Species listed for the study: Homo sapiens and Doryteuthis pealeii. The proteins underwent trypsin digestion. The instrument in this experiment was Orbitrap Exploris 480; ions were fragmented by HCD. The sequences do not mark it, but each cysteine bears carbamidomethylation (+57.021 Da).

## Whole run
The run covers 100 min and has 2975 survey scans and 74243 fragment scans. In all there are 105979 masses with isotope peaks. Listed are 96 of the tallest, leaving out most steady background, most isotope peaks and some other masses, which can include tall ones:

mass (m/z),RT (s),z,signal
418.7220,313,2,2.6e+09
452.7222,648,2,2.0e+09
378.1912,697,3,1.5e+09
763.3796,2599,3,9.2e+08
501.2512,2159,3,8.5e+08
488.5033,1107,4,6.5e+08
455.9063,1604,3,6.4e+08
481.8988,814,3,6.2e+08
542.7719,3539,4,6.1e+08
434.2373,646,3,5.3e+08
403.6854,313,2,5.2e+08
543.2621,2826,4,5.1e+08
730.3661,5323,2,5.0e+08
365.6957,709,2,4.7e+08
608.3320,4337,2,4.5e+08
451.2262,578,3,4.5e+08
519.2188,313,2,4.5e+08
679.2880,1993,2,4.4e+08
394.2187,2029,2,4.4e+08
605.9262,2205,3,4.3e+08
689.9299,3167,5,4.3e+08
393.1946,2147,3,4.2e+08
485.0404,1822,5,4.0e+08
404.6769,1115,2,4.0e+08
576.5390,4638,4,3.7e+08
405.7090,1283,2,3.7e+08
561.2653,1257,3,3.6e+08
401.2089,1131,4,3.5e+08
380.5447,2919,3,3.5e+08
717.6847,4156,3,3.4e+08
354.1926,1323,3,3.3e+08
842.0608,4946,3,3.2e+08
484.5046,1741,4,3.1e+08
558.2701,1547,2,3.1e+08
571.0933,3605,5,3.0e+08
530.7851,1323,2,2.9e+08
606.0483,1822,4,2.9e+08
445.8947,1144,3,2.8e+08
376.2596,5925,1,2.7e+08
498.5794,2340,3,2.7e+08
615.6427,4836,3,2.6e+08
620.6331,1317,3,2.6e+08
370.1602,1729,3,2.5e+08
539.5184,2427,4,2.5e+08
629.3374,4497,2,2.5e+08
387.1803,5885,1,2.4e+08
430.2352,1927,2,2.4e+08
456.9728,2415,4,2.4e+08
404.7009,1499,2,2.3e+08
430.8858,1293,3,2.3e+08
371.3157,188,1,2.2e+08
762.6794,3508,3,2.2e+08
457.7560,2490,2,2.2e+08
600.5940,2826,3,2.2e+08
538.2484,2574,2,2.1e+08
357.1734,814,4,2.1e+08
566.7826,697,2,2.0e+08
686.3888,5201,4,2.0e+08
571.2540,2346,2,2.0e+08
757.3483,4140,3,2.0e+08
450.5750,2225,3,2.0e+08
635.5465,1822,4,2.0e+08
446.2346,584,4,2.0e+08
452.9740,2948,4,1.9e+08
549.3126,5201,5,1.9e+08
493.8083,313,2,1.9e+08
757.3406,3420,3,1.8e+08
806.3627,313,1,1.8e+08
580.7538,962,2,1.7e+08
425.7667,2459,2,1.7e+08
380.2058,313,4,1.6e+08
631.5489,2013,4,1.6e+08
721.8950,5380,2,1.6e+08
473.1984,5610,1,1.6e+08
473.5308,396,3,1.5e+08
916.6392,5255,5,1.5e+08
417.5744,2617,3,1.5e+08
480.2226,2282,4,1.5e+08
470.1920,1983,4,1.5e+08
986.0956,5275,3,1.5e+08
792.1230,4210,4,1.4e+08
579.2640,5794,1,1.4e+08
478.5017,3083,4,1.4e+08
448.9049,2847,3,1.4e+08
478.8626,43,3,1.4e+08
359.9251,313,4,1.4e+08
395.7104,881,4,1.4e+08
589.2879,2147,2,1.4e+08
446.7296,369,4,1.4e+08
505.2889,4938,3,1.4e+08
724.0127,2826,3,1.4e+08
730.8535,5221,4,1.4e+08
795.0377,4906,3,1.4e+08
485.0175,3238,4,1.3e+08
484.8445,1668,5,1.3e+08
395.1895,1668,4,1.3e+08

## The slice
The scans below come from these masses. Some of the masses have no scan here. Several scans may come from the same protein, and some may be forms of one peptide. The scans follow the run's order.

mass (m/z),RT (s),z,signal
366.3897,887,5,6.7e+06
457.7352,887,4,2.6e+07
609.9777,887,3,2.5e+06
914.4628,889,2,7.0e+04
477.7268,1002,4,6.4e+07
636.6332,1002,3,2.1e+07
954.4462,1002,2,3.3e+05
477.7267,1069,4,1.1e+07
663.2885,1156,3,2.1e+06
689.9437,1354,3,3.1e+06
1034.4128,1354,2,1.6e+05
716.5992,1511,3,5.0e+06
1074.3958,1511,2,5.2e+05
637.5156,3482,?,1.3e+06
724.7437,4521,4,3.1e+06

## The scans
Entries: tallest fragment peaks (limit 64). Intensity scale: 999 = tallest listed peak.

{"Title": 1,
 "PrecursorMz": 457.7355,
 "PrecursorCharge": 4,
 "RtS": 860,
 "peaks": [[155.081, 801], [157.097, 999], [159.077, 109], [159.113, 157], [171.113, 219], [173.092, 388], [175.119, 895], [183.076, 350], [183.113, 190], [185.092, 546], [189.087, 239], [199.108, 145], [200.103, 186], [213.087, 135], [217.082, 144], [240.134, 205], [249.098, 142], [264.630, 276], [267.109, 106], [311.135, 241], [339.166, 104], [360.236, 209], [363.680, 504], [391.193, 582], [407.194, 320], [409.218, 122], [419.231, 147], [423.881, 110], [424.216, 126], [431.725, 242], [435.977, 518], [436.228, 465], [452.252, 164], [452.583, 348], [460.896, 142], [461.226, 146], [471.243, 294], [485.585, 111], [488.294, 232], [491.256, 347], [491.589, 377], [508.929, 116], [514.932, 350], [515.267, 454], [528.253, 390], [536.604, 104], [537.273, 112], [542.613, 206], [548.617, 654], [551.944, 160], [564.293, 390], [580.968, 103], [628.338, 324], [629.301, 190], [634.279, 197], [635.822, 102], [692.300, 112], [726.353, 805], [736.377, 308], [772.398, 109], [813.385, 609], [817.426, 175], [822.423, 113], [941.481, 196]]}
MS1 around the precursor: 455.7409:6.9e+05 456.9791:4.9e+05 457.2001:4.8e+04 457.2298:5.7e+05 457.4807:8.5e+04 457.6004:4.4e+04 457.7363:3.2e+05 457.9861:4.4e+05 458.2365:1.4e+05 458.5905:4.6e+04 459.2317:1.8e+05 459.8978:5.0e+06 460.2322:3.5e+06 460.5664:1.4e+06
Candidate peptides:
* SPTASEKSVKSPTHSER (confidence 0.99)
From: Neurofilament protein (NF220, Q25388, Doryteuthis pealeii)
Matched peaks: TA-18 internal (155.081), a(2) (157.097), AS internal (159.077), PT-28 internal (171.113), TA internal (173.092), y(1) (175.119), b(2) (185.092), SE-28 internal (189.087), PT internal (199.108), SE internal (217.082), y(4)^2+ (264.630), b(4)-18 (339.166), y(6)^2+ (363.680), y(3) (391.193), y(7)^2+ (407.194), y(11)^3+ (419.231), y(16)^4+ (435.977), y(16)^4+ isotope (436.228), y(8)^2+ (471.243), y(13)^3+ (491.256), y(13)^3+ isotope (491.589), b(15)^3+ (508.929), y(14)^3+ (514.932), y(14)^3+ isotope (515.267), y(4) (528.253), y(15)^3+ (548.617), b(16)^3+ (551.944), y(10)^2+ (564.293), y(16)^3+ (580.968), y(11)^2+ (628.338), y(5) (629.301), y(6) (726.353), y(13)^2+ (736.377), y(7) (813.385), y(15)^2+ (822.423), y(8) (941.481)

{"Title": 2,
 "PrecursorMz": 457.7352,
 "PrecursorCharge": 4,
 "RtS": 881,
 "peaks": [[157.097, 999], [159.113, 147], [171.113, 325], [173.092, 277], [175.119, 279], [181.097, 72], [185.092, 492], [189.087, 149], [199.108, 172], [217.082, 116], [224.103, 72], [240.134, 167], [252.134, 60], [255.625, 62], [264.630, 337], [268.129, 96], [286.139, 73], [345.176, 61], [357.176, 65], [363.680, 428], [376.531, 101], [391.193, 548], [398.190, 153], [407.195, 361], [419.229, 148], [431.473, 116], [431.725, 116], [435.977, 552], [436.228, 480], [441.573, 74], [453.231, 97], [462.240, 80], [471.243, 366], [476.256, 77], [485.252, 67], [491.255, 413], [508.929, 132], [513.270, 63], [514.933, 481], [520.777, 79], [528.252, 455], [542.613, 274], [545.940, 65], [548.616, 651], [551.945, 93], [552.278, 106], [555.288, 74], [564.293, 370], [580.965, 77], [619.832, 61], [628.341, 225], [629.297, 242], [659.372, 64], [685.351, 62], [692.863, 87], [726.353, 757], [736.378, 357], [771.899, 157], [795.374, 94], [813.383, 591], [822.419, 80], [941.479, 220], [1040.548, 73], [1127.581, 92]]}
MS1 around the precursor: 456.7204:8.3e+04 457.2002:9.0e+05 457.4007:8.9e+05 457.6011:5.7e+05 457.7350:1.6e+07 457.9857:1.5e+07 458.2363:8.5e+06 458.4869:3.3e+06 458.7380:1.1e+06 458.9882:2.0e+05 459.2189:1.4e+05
Same precursor as scan 1 and at about the same time. The peaks in common include that scan's y(11)^3+, y(13)^2+, y(13)^3+, y(14)^3+, y(15)^2+, y(15)^3+, y(16)^3+ and y(16)^4+.
Candidate peptides:
* SPTASEKSVKSPTHSER (confidence 0.99)
From: Neurofilament protein (NF220, Q25388, Doryteuthis pealeii)
Matched peaks: a(2) (157.097), PT-28 internal (171.113), TA internal (173.092), y(1) (175.119), PT-18 internal (181.097), b(2) (185.092), SE-28 internal (189.087), PT internal (199.108), SE internal (217.082), y(4)-18^2+ (255.625), y(4)^2+ (264.630), b(3)-18 (268.129), b(3) (286.139), SEK internal (345.176), b(4) (357.176), y(6)^2+ (363.680), y(10)^3+ (376.531), y(3) (391.193), y(7)-18^2+ (398.190), y(7)^2+ (407.195), y(11)^3+ (419.229), y(16)^4+ (435.977), y(16)^4+ isotope (436.228), precursor-18^4+ (453.231), y(12)^3+ (462.240), y(8)^2+ (471.243), y(13)^3+ (491.255), b(15)^3+ (508.929), y(14)^3+ (514.933), y(9)^2+ (520.777), y(4) (528.252), y(15)^3+ (548.616), b(16)^3+ (551.945), b(16)^3+ isotope (552.278), y(10)-18^2+ (555.288), y(10)^2+ (564.293), y(16)^3+ (580.965), y(11)-17^2+ (619.832), y(11)^2+ (628.341), y(5) (629.297), y(12)^2+ (692.863), y(6) (726.353), y(13)^2+ (736.378), y(14)^2+ (771.899), y(7)-18 (795.374), y(7) (813.383), y(15)^2+ (822.419), y(8) (941.479), y(9) (1040.548), y(10) (1127.581)

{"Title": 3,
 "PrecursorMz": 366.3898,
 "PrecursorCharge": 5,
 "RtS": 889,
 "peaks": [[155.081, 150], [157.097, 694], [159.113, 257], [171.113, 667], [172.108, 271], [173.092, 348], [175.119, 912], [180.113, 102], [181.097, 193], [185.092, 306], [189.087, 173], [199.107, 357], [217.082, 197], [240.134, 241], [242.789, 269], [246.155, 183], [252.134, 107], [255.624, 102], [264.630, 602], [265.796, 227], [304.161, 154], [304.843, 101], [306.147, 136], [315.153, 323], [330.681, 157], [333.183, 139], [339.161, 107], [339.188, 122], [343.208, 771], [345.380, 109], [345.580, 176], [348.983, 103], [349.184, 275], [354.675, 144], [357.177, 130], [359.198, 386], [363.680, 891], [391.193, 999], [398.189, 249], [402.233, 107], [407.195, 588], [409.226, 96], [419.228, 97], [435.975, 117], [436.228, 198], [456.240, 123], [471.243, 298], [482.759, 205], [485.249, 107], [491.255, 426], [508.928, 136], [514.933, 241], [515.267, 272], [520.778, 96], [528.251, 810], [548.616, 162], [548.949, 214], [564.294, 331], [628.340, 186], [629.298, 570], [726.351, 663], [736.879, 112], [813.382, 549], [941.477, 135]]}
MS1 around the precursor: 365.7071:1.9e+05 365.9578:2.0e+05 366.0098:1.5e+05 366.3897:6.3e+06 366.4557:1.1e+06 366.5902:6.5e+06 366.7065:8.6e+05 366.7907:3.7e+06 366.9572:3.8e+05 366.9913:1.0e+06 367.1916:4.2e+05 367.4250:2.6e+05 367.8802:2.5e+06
Same neutral mass as scan 1, at another charge and at about the same time. Recurring here: scan 1's y(8), y(8)^2+, y(10)^2+, y(11)^2+, y(11)^3+, y(13)^3+, y(14)^3+ and y(15)^3+.
Candidate peptides:
* SPTASEKSVKSPTHSER (confidence 0.99)
From: Neurofilament protein (NF220, Q25388, Doryteuthis pealeii)
Matched peaks: TA-18 internal (155.081), a(2) (157.097), PT-28 internal (171.113), TA internal (173.092), y(1) (175.119), PT-18 internal (181.097), b(2) (185.092), SE-28 internal (189.087), PT internal (199.107), SE internal (217.082), y(6)^3+ (242.789), y(4)-18^2+ (255.624), y(4)^2+ (264.630), y(2) (304.161), y(5)-18^2+ (306.147), y(5)^2+ (315.153), b(10)^3+ (339.188), y(16)^5+ (348.983), y(6)-18^2+ (354.675), b(4) (357.177), y(6)^2+ (363.680), y(3) (391.193), y(7)-18^2+ (398.189), SVKS internal (402.233), y(7)^2+ (407.195), y(11)^3+ (419.228), y(8)^2+ (471.243), y(13)^3+ (491.255), b(15)^3+ (508.928), y(14)^3+ (514.933), y(14)^3+ isotope (515.267), y(9)^2+ (520.778), y(4) (528.251), y(15)^3+ (548.616), y(15)^3+ isotope (548.949), y(10)^2+ (564.294), y(11)^2+ (628.340), y(5) (629.298), y(6) (726.351), y(7) (813.382), y(8) (941.477)

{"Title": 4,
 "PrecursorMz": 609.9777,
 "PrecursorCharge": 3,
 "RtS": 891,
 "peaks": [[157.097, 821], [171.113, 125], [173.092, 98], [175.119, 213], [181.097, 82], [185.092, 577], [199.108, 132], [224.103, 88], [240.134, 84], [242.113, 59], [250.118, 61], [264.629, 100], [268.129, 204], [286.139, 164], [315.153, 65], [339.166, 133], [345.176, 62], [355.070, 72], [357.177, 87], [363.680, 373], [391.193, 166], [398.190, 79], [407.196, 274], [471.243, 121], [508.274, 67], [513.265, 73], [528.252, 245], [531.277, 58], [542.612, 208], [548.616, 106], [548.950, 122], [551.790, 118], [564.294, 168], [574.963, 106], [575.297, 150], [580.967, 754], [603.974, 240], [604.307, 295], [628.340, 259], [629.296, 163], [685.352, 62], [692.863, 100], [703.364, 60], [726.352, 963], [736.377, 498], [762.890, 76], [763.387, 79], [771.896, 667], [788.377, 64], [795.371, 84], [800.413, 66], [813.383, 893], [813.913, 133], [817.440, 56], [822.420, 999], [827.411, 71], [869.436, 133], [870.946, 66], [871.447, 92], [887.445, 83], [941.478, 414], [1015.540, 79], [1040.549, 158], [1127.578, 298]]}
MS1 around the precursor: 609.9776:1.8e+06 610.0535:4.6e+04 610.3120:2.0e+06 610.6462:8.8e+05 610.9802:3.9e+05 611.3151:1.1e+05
Same neutral mass as scan 2, in a different charge state and at about the same time. Shared peaks include that scan's y(10)^2+, y(11)^2+, y(12)^2+, y(13)^2+, y(14)^2+, y(15)^2+, y(15)^3+ and y(16)^3+.
Candidate peptides:
* SPTASEKSVKSPTHSER (confidence 0.99)
From: Neurofilament protein (NF220, Q25388, Doryteuthis pealeii)
Matched peaks: a(2) (157.097), PT-28 internal (171.113), TA internal (173.092), y(1) (175.119), PT-18 internal (181.097), b(2) (185.092), PT internal (199.108), y(4)^2+ (264.629), b(3)-18 (268.129), b(3) (286.139), y(5)^2+ (315.153), b(4)-18 (339.166), SEK internal (345.176), b(4) (357.177), y(6)^2+ (363.680), y(3) (391.193), y(7)-18^2+ (398.190), y(7)^2+ (407.196), y(8)^2+ (471.243), b(10)^2+ (508.274), y(4) (528.252), y(15)^3+ (548.616), y(15)^3+ isotope (548.950), b(11)^2+ (551.790), y(10)^2+ (564.294), y(16)^3+ (580.967), precursor-18^3+ (603.974), precursor-17^3+ (604.307), y(11)^2+ (628.340), y(5) (629.296), y(12)^2+ (692.863), y(6) (726.352), y(13)^2+ (736.377), b(15)^2+ (762.890), y(14)-17^2+ (763.387), y(14)^2+ (771.896), b(8) (788.377), y(7)-18 (795.371), y(7) (813.383), y(15)-17^2+ (813.913), y(15)^2+ (822.420), b(16)^2+ (827.411), b(9)-18 (869.436), y(16)^2+ (870.946), y(16)^2+ isotope (871.447), b(9) (887.445), y(8) (941.478), b(10) (1015.540), y(9) (1040.549), y(10) (1127.578)

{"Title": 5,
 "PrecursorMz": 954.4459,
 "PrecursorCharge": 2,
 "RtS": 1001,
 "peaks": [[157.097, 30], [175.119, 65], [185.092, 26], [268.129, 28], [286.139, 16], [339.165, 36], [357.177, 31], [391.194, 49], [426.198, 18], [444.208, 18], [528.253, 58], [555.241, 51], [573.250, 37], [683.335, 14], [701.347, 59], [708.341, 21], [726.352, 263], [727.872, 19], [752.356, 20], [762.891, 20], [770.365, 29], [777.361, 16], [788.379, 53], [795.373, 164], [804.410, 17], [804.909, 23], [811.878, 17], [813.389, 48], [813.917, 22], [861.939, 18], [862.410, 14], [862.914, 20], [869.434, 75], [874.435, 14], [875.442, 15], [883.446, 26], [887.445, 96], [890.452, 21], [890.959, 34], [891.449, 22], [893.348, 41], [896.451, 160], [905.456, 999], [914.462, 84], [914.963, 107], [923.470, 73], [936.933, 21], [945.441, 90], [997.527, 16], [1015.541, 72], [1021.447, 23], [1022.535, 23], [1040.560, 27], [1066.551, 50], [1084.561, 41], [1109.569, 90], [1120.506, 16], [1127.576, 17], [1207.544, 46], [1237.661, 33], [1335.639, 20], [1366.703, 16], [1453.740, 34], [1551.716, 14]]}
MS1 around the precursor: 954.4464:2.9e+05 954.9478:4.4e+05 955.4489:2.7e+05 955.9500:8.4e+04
Relative to scan 1, the neutral mass is about 79.96 Da heavier. Shared peaks include scan 1's b(2), y(1), y(3), y(4) and y(6). Moved by the same mass, divided by the ion's charge: that scan's y(7) to 893.348, y(8) to 1021.447, y(15)^2+ to 862.410.
Candidate peptides:
* SPTASEKSVKS[Phospho]PTHSER (confidence 0.98)
From: Neurofilament protein (NF220, Q25388, Doryteuthis pealeii)
Matched peaks: a(2) (157.097), y(1) (175.119), b(2) (185.092), b(3)-18 (268.129), b(3) (286.139), b(4)-18 (339.165), b(4) (357.177), y(3) (391.194), b(5)-18 (426.198), b(5) (444.208), y(4) (528.253), b(6)-18 (555.241), b(6) (573.250), b(7)-18 (683.335), b(7) (701.347), y(6)-18 (708.341), y(6) (726.352), y(14)-98^2+ (762.891), b(8)-18 (770.365), b(8) (788.379), y(7)-98 (795.373), y(14)^2+ (811.878), y(16)-98^2+ (861.939), y(15)^2+ (862.410), y(15)^2+ isotope (862.914), b(9)-18 (869.434), b(9) (887.445), y(7) (893.348), precursor-98^2+ (905.456), y(8)-98 (923.470), precursor-18^2+ (945.441), b(10)-18 (997.527), b(10) (1015.541), y(8) (1021.447), y(9)-98 (1022.535), b(11)-98 (1084.561), y(10)-98 (1109.569), y(9) (1120.506), y(10) (1207.544), y(11)-98 (1237.661), y(11) (1335.639), y(12)-98 (1366.703), y(13)-98 (1453.740), y(13) (1551.716)

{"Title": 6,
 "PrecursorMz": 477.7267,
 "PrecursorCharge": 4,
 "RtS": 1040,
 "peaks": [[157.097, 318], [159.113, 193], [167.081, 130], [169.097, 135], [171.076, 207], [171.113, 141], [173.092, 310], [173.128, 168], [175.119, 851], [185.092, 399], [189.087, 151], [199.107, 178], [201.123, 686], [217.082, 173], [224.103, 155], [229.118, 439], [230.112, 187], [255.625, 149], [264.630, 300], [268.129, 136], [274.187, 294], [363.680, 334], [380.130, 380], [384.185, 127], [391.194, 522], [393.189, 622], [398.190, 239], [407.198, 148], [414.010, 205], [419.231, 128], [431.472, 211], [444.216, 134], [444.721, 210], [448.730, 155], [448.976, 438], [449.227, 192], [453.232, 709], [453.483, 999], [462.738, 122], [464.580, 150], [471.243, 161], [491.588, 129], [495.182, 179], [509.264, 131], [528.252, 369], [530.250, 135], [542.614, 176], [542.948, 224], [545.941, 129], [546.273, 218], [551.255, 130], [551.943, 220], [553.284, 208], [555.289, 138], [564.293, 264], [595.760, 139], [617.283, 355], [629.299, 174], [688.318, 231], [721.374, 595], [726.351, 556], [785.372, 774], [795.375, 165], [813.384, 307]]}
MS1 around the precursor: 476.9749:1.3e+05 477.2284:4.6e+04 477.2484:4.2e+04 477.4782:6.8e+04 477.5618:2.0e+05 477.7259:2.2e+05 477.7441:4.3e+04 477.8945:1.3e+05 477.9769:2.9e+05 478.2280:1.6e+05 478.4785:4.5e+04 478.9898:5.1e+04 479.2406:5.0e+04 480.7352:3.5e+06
Candidate peptides:
* SPTAS[Phospho]EKSVKSPTHSER (confidence 0.30)
* SPTASEKS[Phospho]VKSPTHSER (confidence 0.25)
* S[Phospho]PTASEKSVKSPTHSER (confidence 0.20)
* SPT[Phospho]ASEKSVKSPTHSER (confidence 0.15)
From: Neurofilament protein (NF220, Q25388, Doryteuthis pealeii)
Matched peaks (top candidate): a(2) (157.097), b(2)-18 (167.081), y(1) (175.119), b(2) (185.092), y(4)-18^2+ (255.625), y(4)^2+ (264.630), b(3)-18 (268.129), y(6)^2+ (363.680), y(3) (391.194), y(7)-18^2+ (398.190), y(7)^2+ (407.198), y(11)^3+ (419.231), precursor-98^4+ (453.232), precursor-98^4+ isotope (453.483), y(8)^2+ (471.243), y(4) (528.252), y(10)-18^2+ (555.289), y(10)^2+ (564.293), y(5) (629.299), y(6) (726.351), y(7)-18 (795.375), y(7) (813.384)

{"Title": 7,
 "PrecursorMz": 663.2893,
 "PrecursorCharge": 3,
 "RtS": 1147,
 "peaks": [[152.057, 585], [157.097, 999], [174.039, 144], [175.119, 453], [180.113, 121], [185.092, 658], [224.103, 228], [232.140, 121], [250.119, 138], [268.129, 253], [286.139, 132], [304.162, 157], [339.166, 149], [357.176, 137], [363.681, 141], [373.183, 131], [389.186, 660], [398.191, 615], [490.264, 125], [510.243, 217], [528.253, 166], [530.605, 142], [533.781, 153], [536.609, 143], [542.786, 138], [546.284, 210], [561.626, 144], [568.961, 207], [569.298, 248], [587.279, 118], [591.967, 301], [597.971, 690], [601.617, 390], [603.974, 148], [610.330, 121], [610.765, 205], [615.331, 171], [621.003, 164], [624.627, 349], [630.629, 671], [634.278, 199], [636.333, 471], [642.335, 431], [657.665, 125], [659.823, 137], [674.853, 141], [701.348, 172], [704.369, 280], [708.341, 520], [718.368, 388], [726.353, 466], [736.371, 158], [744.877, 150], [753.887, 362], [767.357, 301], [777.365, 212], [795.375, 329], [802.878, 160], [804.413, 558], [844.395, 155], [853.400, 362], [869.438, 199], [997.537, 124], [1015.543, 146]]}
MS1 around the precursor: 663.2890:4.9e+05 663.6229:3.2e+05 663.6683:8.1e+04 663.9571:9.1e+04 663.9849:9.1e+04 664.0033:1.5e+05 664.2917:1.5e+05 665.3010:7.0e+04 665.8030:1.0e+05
Compared with scan 5, the neutral mass is about 79.97 Da heavier. Shared peaks include scan 5's b(2), b(3), b(4), b(7), y(1), y(4) and y(6).
Candidate peptides:
* SPTASEKS[Phospho]VKS[Phospho]PTHSER (confidence 0.85)
* SPTAS[Phospho]EKSVKS[Phospho]PTHSER (confidence 0.05)
* SPTASEKS[Phospho]VKSPTHS[Phospho]ER (confidence 0.05)
From: Neurofilament protein (NF220, Q25388, Doryteuthis pealeii)
Matched peaks (top candidate): a(2) (157.097), y(1) (175.119), b(2) (185.092), b(3)-18 (268.129), b(3) (286.139), y(2) (304.162), b(4)-18 (339.166), b(4) (357.176), y(6)^2+ (363.681), y(3)-18 (373.183), y(7)-98^2+ (398.191), y(4)-18 (510.243), y(4) (528.253), precursor-98^3+ (630.629), y(16)^3+ (634.278), b(7) (701.348), y(6)-18 (708.341), y(6) (726.353), y(13)-98^2+ (767.357), y(7)-98 (795.375), y(14)-98^2+ (802.878), y(15)-98^2+ (853.400), b(9)-98 (869.438), b(10)-98 (997.537)

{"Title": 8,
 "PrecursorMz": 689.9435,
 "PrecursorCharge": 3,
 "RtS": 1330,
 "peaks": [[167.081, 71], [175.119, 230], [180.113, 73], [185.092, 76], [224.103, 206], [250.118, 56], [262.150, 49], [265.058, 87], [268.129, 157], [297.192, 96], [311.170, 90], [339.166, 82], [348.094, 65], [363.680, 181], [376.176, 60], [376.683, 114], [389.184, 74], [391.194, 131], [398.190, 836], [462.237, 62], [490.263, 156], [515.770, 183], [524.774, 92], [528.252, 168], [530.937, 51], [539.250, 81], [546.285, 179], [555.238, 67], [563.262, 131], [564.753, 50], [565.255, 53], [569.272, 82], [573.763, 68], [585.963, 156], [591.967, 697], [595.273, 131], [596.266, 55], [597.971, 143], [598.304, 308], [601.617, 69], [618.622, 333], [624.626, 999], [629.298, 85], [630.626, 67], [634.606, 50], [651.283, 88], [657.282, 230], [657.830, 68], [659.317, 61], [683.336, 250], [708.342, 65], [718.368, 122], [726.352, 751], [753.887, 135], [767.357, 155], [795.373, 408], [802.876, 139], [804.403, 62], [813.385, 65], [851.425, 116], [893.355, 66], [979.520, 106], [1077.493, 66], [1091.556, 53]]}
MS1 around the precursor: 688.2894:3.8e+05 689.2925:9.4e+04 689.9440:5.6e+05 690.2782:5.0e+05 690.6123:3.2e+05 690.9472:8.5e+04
Relative to scan 7, the neutral mass is about 79.96 Da heavier. The peaks in common include that scan's y(1), y(4), y(6) and y(6)^2+. Moved by the same mass: that scan's b(2) to 265.058.
Candidate peptides:
* S[Phospho]PTASEKS[Phospho]VKS[Phospho]PTHSER (confidence 0.95)
From: Neurofilament protein (NF220, Q25388, Doryteuthis pealeii)
Matched peaks: b(2)-98 (167.081), y(1) (175.119), b(2) (265.058), b(3)-98 (268.129), b(4)-98 (339.166), b(3)-18 (348.094), y(6)^2+ (363.680), y(3) (391.194), y(7)-98^2+ (398.190), y(8)-98^2+ (462.237), y(4) (528.252), b(10)-98^2+ (539.250), b(6)-98 (555.238), y(10)-98^2+ (595.273), y(5) (629.298), precursor-98^3+ (657.282), y(11)-98^2+ (659.317), b(7)-98 (683.336), y(6)-18 (708.342), y(6) (726.352), y(13)-98^2+ (767.357), y(7)-98 (795.373), y(14)-98^2+ (802.876), y(7) (893.355), b(10)-98 (1077.493)

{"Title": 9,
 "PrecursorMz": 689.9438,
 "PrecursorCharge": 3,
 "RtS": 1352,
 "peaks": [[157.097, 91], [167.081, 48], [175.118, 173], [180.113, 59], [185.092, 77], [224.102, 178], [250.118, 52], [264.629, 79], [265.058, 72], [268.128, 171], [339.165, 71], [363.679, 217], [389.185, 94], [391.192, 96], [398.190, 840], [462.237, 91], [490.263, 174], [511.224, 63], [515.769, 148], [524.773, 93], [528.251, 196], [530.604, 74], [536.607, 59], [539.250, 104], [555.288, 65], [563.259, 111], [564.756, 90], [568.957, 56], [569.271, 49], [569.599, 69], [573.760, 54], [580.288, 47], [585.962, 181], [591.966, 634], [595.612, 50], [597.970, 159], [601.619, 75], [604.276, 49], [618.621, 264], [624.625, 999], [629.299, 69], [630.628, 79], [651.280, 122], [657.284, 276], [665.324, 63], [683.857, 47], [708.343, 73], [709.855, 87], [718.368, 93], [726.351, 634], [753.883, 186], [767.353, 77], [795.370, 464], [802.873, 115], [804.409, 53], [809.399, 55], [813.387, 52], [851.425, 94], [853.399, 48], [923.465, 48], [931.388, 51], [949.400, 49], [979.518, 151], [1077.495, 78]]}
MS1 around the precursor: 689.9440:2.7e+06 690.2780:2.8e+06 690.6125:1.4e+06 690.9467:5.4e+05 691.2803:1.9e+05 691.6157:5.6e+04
Same precursor as scan 8 and at about the same time. A modification may sit on another residue here, which would move the fragments between the two sites. Recurring here: scan 8's b(2), y(1), y(3), y(4), y(5), y(6) and y(6)^2+.
Candidate peptides:
* S[Phospho]PTAS[Phospho]EKSVKS[Phospho]PTHSER (confidence 0.95)
From: Neurofilament protein (NF220, Q25388, Doryteuthis pealeii)
Matched peaks: b(2)-98 (167.081), y(1) (175.118), y(4)^2+ (264.629), b(2) (265.058), b(3)-98 (268.128), b(4)-98 (339.165), y(6)^2+ (363.679), y(3) (391.192), y(7)-98^2+ (398.190), y(8)-98^2+ (462.237), y(8)^2+ (511.224), y(4) (528.251), b(10)-98^2+ (539.250), y(10)-98^2+ (555.288), y(10)^2+ (604.276), y(5) (629.299), precursor-98^3+ (657.284), y(12)-98^2+ (683.857), y(6)-18 (708.343), y(6) (726.351), y(13)-98^2+ (767.353), y(7)-98 (795.370), y(14)-98^2+ (802.873), y(15)-98^2+ (853.399), y(8)-98 (923.465), b(9)-98 (949.400), b(10)-98 (1077.495)

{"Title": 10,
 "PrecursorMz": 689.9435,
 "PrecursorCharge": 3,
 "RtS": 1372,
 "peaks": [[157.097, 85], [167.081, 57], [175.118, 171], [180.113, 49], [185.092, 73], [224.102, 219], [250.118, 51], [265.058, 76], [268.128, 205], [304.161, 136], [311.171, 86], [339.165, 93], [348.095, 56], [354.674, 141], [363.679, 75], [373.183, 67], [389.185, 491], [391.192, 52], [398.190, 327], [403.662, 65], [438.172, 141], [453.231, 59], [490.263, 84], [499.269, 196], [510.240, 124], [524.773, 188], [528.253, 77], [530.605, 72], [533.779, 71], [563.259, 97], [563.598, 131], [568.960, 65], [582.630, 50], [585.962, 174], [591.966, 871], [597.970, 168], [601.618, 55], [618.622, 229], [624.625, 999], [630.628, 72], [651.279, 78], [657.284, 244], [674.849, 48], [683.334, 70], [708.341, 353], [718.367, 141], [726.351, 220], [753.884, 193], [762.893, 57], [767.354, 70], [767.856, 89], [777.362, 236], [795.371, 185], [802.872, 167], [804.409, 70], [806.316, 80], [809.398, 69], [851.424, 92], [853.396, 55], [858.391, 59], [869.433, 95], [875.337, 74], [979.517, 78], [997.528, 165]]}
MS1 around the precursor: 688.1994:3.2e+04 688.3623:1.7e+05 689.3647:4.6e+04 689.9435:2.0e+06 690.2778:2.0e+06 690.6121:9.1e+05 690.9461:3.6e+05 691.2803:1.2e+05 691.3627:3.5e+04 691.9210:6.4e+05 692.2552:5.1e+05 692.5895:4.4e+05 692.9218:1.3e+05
Against scan 7, the neutral mass is about 79.96 Da heavier. Recurring here: that scan's y(1) and y(2). Shifted by that mass, divided by the ion's charge: scan 7's b(2) to 265.058, y(6) to 806.316, y(6)^2+ to 403.662.
Candidate peptides:
* S[Phospho]PTASEKSVKS[Phospho]PTHS[Phospho]ER (confidence 0.55)
* S[Phospho]PTASEKSVKS[Phospho]PT[Phospho]HSER (confidence 0.40)
From: Neurofilament protein (NF220, Q25388, Doryteuthis pealeii)
Matched peaks (top candidate): b(2)-98 (167.081), y(1) (175.118), b(2) (265.058), b(3)-98 (268.128), y(2) (304.161), b(4)-98 (339.165), b(3)-18 (348.095), y(6)-98^2+ (354.674), y(3)-98 (373.183), y(6)^2+ (403.662), y(7)-98^2+ (438.172), b(10)-98^2+ (499.269), y(4)-98 (510.240), precursor-98^3+ (657.284), b(7)-98 (683.334), y(6)-98 (708.341), y(13)-98^2+ (767.354), y(13)-98^2+ isotope (767.856), y(14)-98^2+ (802.872), y(6) (806.316), y(15)-98^2+ (853.396), b(9)-98 (869.433), y(7)-98 (875.337), b(10)-98 (997.528)

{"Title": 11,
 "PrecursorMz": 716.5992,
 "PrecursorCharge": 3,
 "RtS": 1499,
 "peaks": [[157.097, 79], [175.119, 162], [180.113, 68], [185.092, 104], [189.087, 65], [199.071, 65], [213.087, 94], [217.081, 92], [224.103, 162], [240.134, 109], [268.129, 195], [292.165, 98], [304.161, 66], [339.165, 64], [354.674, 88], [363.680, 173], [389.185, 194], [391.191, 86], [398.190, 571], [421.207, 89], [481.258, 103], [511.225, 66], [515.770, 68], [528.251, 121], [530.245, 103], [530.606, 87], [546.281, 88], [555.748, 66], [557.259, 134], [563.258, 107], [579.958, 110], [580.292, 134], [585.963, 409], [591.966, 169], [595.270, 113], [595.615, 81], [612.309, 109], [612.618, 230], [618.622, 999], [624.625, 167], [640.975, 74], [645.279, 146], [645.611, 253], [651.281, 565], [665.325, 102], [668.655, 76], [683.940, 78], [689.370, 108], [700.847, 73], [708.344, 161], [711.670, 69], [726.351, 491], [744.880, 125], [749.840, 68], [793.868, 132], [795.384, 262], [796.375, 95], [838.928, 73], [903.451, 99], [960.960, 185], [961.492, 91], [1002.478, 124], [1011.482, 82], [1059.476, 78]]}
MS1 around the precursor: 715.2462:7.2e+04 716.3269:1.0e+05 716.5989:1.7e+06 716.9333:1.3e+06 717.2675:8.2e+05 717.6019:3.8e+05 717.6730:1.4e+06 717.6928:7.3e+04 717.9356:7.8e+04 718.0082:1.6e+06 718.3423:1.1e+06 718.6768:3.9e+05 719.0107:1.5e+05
Compared with scan 9, the neutral mass is about 79.97 Da heavier. Recurring here: that scan's y(1), y(3), y(4), y(6), y(6)^2+ and y(8)^2+.
Candidate peptides:
* SPT[Phospho]AS[Phospho]EKS[Phospho]VKS[Phospho]PTHSER (confidence 0.55)
* S[Phospho]PTAS[Phospho]EKS[Phospho]VKS[Phospho]PTHSER (confidence 0.40)
From: Neurofilament protein (NF220, Q25388, Doryteuthis pealeii)
Matched peaks (top candidate): a(2) (157.097), y(1) (175.119), b(2) (185.092), b(3)-98 (268.129), y(2) (304.161), b(4)-98 (339.165), y(6)-18^2+ (354.674), y(6)^2+ (363.680), y(3) (391.191), y(7)-98^2+ (398.190), y(8)^2+ (511.225), y(4) (528.251), y(10)-98^2+ (595.270), precursor-98^3+ (683.940), y(6)-18 (708.344), y(6) (726.351)

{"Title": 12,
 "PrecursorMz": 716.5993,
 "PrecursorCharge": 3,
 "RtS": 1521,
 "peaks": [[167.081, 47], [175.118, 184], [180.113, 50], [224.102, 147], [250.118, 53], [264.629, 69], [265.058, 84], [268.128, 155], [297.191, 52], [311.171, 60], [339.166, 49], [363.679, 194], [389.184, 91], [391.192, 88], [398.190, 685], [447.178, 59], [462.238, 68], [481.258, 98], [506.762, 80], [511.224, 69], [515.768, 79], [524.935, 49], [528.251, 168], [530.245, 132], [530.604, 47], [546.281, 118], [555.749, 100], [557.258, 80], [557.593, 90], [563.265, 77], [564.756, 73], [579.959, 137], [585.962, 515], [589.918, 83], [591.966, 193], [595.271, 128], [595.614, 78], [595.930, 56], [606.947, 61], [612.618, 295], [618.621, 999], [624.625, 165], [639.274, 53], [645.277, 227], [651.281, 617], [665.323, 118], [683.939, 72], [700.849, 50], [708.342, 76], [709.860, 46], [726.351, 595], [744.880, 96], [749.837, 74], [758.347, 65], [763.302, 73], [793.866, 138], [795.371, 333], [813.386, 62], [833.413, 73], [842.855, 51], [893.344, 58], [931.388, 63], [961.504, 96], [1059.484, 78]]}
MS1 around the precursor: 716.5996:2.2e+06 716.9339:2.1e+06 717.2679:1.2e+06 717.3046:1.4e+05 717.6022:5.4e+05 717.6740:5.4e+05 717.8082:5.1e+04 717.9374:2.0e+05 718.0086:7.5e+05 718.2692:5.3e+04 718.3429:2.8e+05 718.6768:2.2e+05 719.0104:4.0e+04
Relative to scan 9, this peptide measures about 79.97 Da heavier. Recurring here: scan 9's b(2), y(1), y(3), y(4), y(4)^2+, y(6), y(6)^2+ and y(8)^2+.
Candidate peptides:
* S[Phospho]PTAS[Phospho]EKS[Phospho]VKS[Phospho]PTHSER (confidence 0.95)
From: Neurofilament protein (NF220, Q25388, Doryteuthis pealeii)
Matched peaks: b(2)-98 (167.081), y(1) (175.118), y(4)^2+ (264.629), b(2) (265.058), b(3)-98 (268.128), b(4)-98 (339.166), y(6)^2+ (363.679), y(3) (391.192), y(7)-98^2+ (398.190), y(7)^2+ (447.178), y(8)-98^2+ (462.238), y(8)^2+ (511.224), y(4) (528.251), y(10)-98^2+ (595.271), precursor-98^3+ (683.939), y(6)-18 (708.342), y(6) (726.351), b(7)-98 (763.302), y(7)-98 (795.371), y(14)-98^2+ (842.855), y(7) (893.344)

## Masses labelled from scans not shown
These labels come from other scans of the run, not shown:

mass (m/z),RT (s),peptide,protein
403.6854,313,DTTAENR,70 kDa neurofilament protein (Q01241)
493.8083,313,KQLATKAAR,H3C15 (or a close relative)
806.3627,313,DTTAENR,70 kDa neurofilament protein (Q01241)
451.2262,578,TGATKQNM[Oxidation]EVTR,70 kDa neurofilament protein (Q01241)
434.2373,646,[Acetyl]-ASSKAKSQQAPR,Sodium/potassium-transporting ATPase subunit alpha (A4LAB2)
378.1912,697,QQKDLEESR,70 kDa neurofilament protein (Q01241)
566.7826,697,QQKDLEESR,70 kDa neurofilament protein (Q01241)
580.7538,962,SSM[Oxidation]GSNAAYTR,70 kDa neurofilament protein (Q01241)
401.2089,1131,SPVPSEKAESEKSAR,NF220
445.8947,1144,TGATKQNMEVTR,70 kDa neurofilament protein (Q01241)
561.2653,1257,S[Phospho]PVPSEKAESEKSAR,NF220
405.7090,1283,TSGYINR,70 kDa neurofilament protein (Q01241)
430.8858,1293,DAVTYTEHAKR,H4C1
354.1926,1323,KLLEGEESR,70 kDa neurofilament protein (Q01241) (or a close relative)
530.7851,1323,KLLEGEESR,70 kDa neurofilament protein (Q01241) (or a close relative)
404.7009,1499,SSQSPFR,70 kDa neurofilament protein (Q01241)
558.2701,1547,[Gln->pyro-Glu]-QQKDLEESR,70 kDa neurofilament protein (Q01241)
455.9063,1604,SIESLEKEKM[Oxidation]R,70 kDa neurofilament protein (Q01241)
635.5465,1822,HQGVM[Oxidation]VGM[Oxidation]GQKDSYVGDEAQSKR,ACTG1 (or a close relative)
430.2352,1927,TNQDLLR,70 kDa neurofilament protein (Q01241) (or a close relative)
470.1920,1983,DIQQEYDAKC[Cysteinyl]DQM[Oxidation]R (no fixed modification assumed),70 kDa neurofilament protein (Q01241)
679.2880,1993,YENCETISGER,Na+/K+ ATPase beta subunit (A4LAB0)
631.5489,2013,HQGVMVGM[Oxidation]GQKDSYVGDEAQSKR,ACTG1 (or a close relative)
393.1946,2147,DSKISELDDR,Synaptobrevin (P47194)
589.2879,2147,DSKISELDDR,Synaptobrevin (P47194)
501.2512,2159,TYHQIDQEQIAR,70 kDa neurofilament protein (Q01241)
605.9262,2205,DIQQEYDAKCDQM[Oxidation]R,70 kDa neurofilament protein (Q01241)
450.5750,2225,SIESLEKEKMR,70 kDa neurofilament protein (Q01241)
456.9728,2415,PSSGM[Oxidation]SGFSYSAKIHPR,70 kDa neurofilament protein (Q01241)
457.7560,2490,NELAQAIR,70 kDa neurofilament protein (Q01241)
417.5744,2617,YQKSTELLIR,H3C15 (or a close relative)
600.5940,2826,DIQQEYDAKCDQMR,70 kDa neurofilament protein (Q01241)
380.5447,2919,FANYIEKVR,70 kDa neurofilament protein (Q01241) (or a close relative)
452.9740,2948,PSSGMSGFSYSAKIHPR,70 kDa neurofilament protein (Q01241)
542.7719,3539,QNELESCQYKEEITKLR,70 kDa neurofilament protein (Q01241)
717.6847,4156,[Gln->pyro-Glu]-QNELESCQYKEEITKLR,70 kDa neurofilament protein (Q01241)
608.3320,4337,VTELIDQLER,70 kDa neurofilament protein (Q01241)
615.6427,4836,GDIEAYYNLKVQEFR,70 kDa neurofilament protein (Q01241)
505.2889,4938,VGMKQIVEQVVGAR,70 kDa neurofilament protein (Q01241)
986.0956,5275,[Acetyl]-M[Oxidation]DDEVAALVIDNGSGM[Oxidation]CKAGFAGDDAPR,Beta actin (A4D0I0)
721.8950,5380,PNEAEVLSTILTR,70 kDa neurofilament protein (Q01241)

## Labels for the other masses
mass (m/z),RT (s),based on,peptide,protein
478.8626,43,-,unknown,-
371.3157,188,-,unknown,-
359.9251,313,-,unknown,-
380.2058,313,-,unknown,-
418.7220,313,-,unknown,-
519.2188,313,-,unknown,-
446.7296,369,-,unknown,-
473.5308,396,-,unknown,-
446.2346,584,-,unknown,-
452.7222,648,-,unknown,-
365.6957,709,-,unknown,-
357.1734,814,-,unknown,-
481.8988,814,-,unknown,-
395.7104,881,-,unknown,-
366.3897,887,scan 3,SPTASEKSVKSPTHSER,NF220
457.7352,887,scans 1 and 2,SPTASEKSVKSPTHSER,NF220
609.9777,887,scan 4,SPTASEKSVKSPTHSER,NF220
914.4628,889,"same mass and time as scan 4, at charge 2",SPTASEKSVKSPTHSER,NF220
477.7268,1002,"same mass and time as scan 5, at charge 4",SPTASEKSVKS[Phospho]PTHSER,NF220
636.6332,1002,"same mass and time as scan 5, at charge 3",SPTASEKSVKS[Phospho]PTHSER,NF220
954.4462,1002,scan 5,SPTASEKSVKS[Phospho]PTHSER,NF220
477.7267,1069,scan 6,SPTAS[Phospho]EKSVKSPTHSER (site uncertain),NF220
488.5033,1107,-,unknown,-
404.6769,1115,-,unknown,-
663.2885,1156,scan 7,SPTASEKS[Phospho]VKS[Phospho]PTHSER (site uncertain),NF220
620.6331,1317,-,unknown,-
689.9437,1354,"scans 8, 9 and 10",S[Phospho]PTAS[Phospho]EKSVKS[Phospho]PTHSER,NF220
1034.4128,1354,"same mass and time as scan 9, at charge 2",S[Phospho]PTAS[Phospho]EKSVKS[Phospho]PTHSER,NF220
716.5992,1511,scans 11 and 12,S[Phospho]PTAS[Phospho]EKS[Phospho]VKS[Phospho]PTHSER,NF220
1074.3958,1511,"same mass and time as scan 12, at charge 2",S[Phospho]PTAS[Phospho]EKS[Phospho]VKS[Phospho]PTHSER,NF220
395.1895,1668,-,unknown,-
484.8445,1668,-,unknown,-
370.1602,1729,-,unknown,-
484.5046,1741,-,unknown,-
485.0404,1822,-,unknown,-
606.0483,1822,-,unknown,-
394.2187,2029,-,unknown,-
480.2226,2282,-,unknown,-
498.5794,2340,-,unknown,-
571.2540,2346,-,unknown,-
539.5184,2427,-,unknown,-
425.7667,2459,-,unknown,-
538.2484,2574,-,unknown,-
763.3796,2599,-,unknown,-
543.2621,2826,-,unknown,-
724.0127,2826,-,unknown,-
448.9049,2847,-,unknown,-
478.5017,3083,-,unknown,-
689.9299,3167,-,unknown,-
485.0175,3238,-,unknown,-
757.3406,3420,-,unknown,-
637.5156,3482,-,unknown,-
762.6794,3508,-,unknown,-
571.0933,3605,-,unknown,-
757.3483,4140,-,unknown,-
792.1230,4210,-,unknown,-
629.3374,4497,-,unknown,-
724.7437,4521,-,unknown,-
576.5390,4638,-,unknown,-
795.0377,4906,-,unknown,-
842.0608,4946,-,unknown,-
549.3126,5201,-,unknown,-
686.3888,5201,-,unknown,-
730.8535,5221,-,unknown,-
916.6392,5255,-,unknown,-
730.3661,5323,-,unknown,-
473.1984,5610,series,"likely a PEG-type polymer or detergent, one of a series with steps of C2H4O",-
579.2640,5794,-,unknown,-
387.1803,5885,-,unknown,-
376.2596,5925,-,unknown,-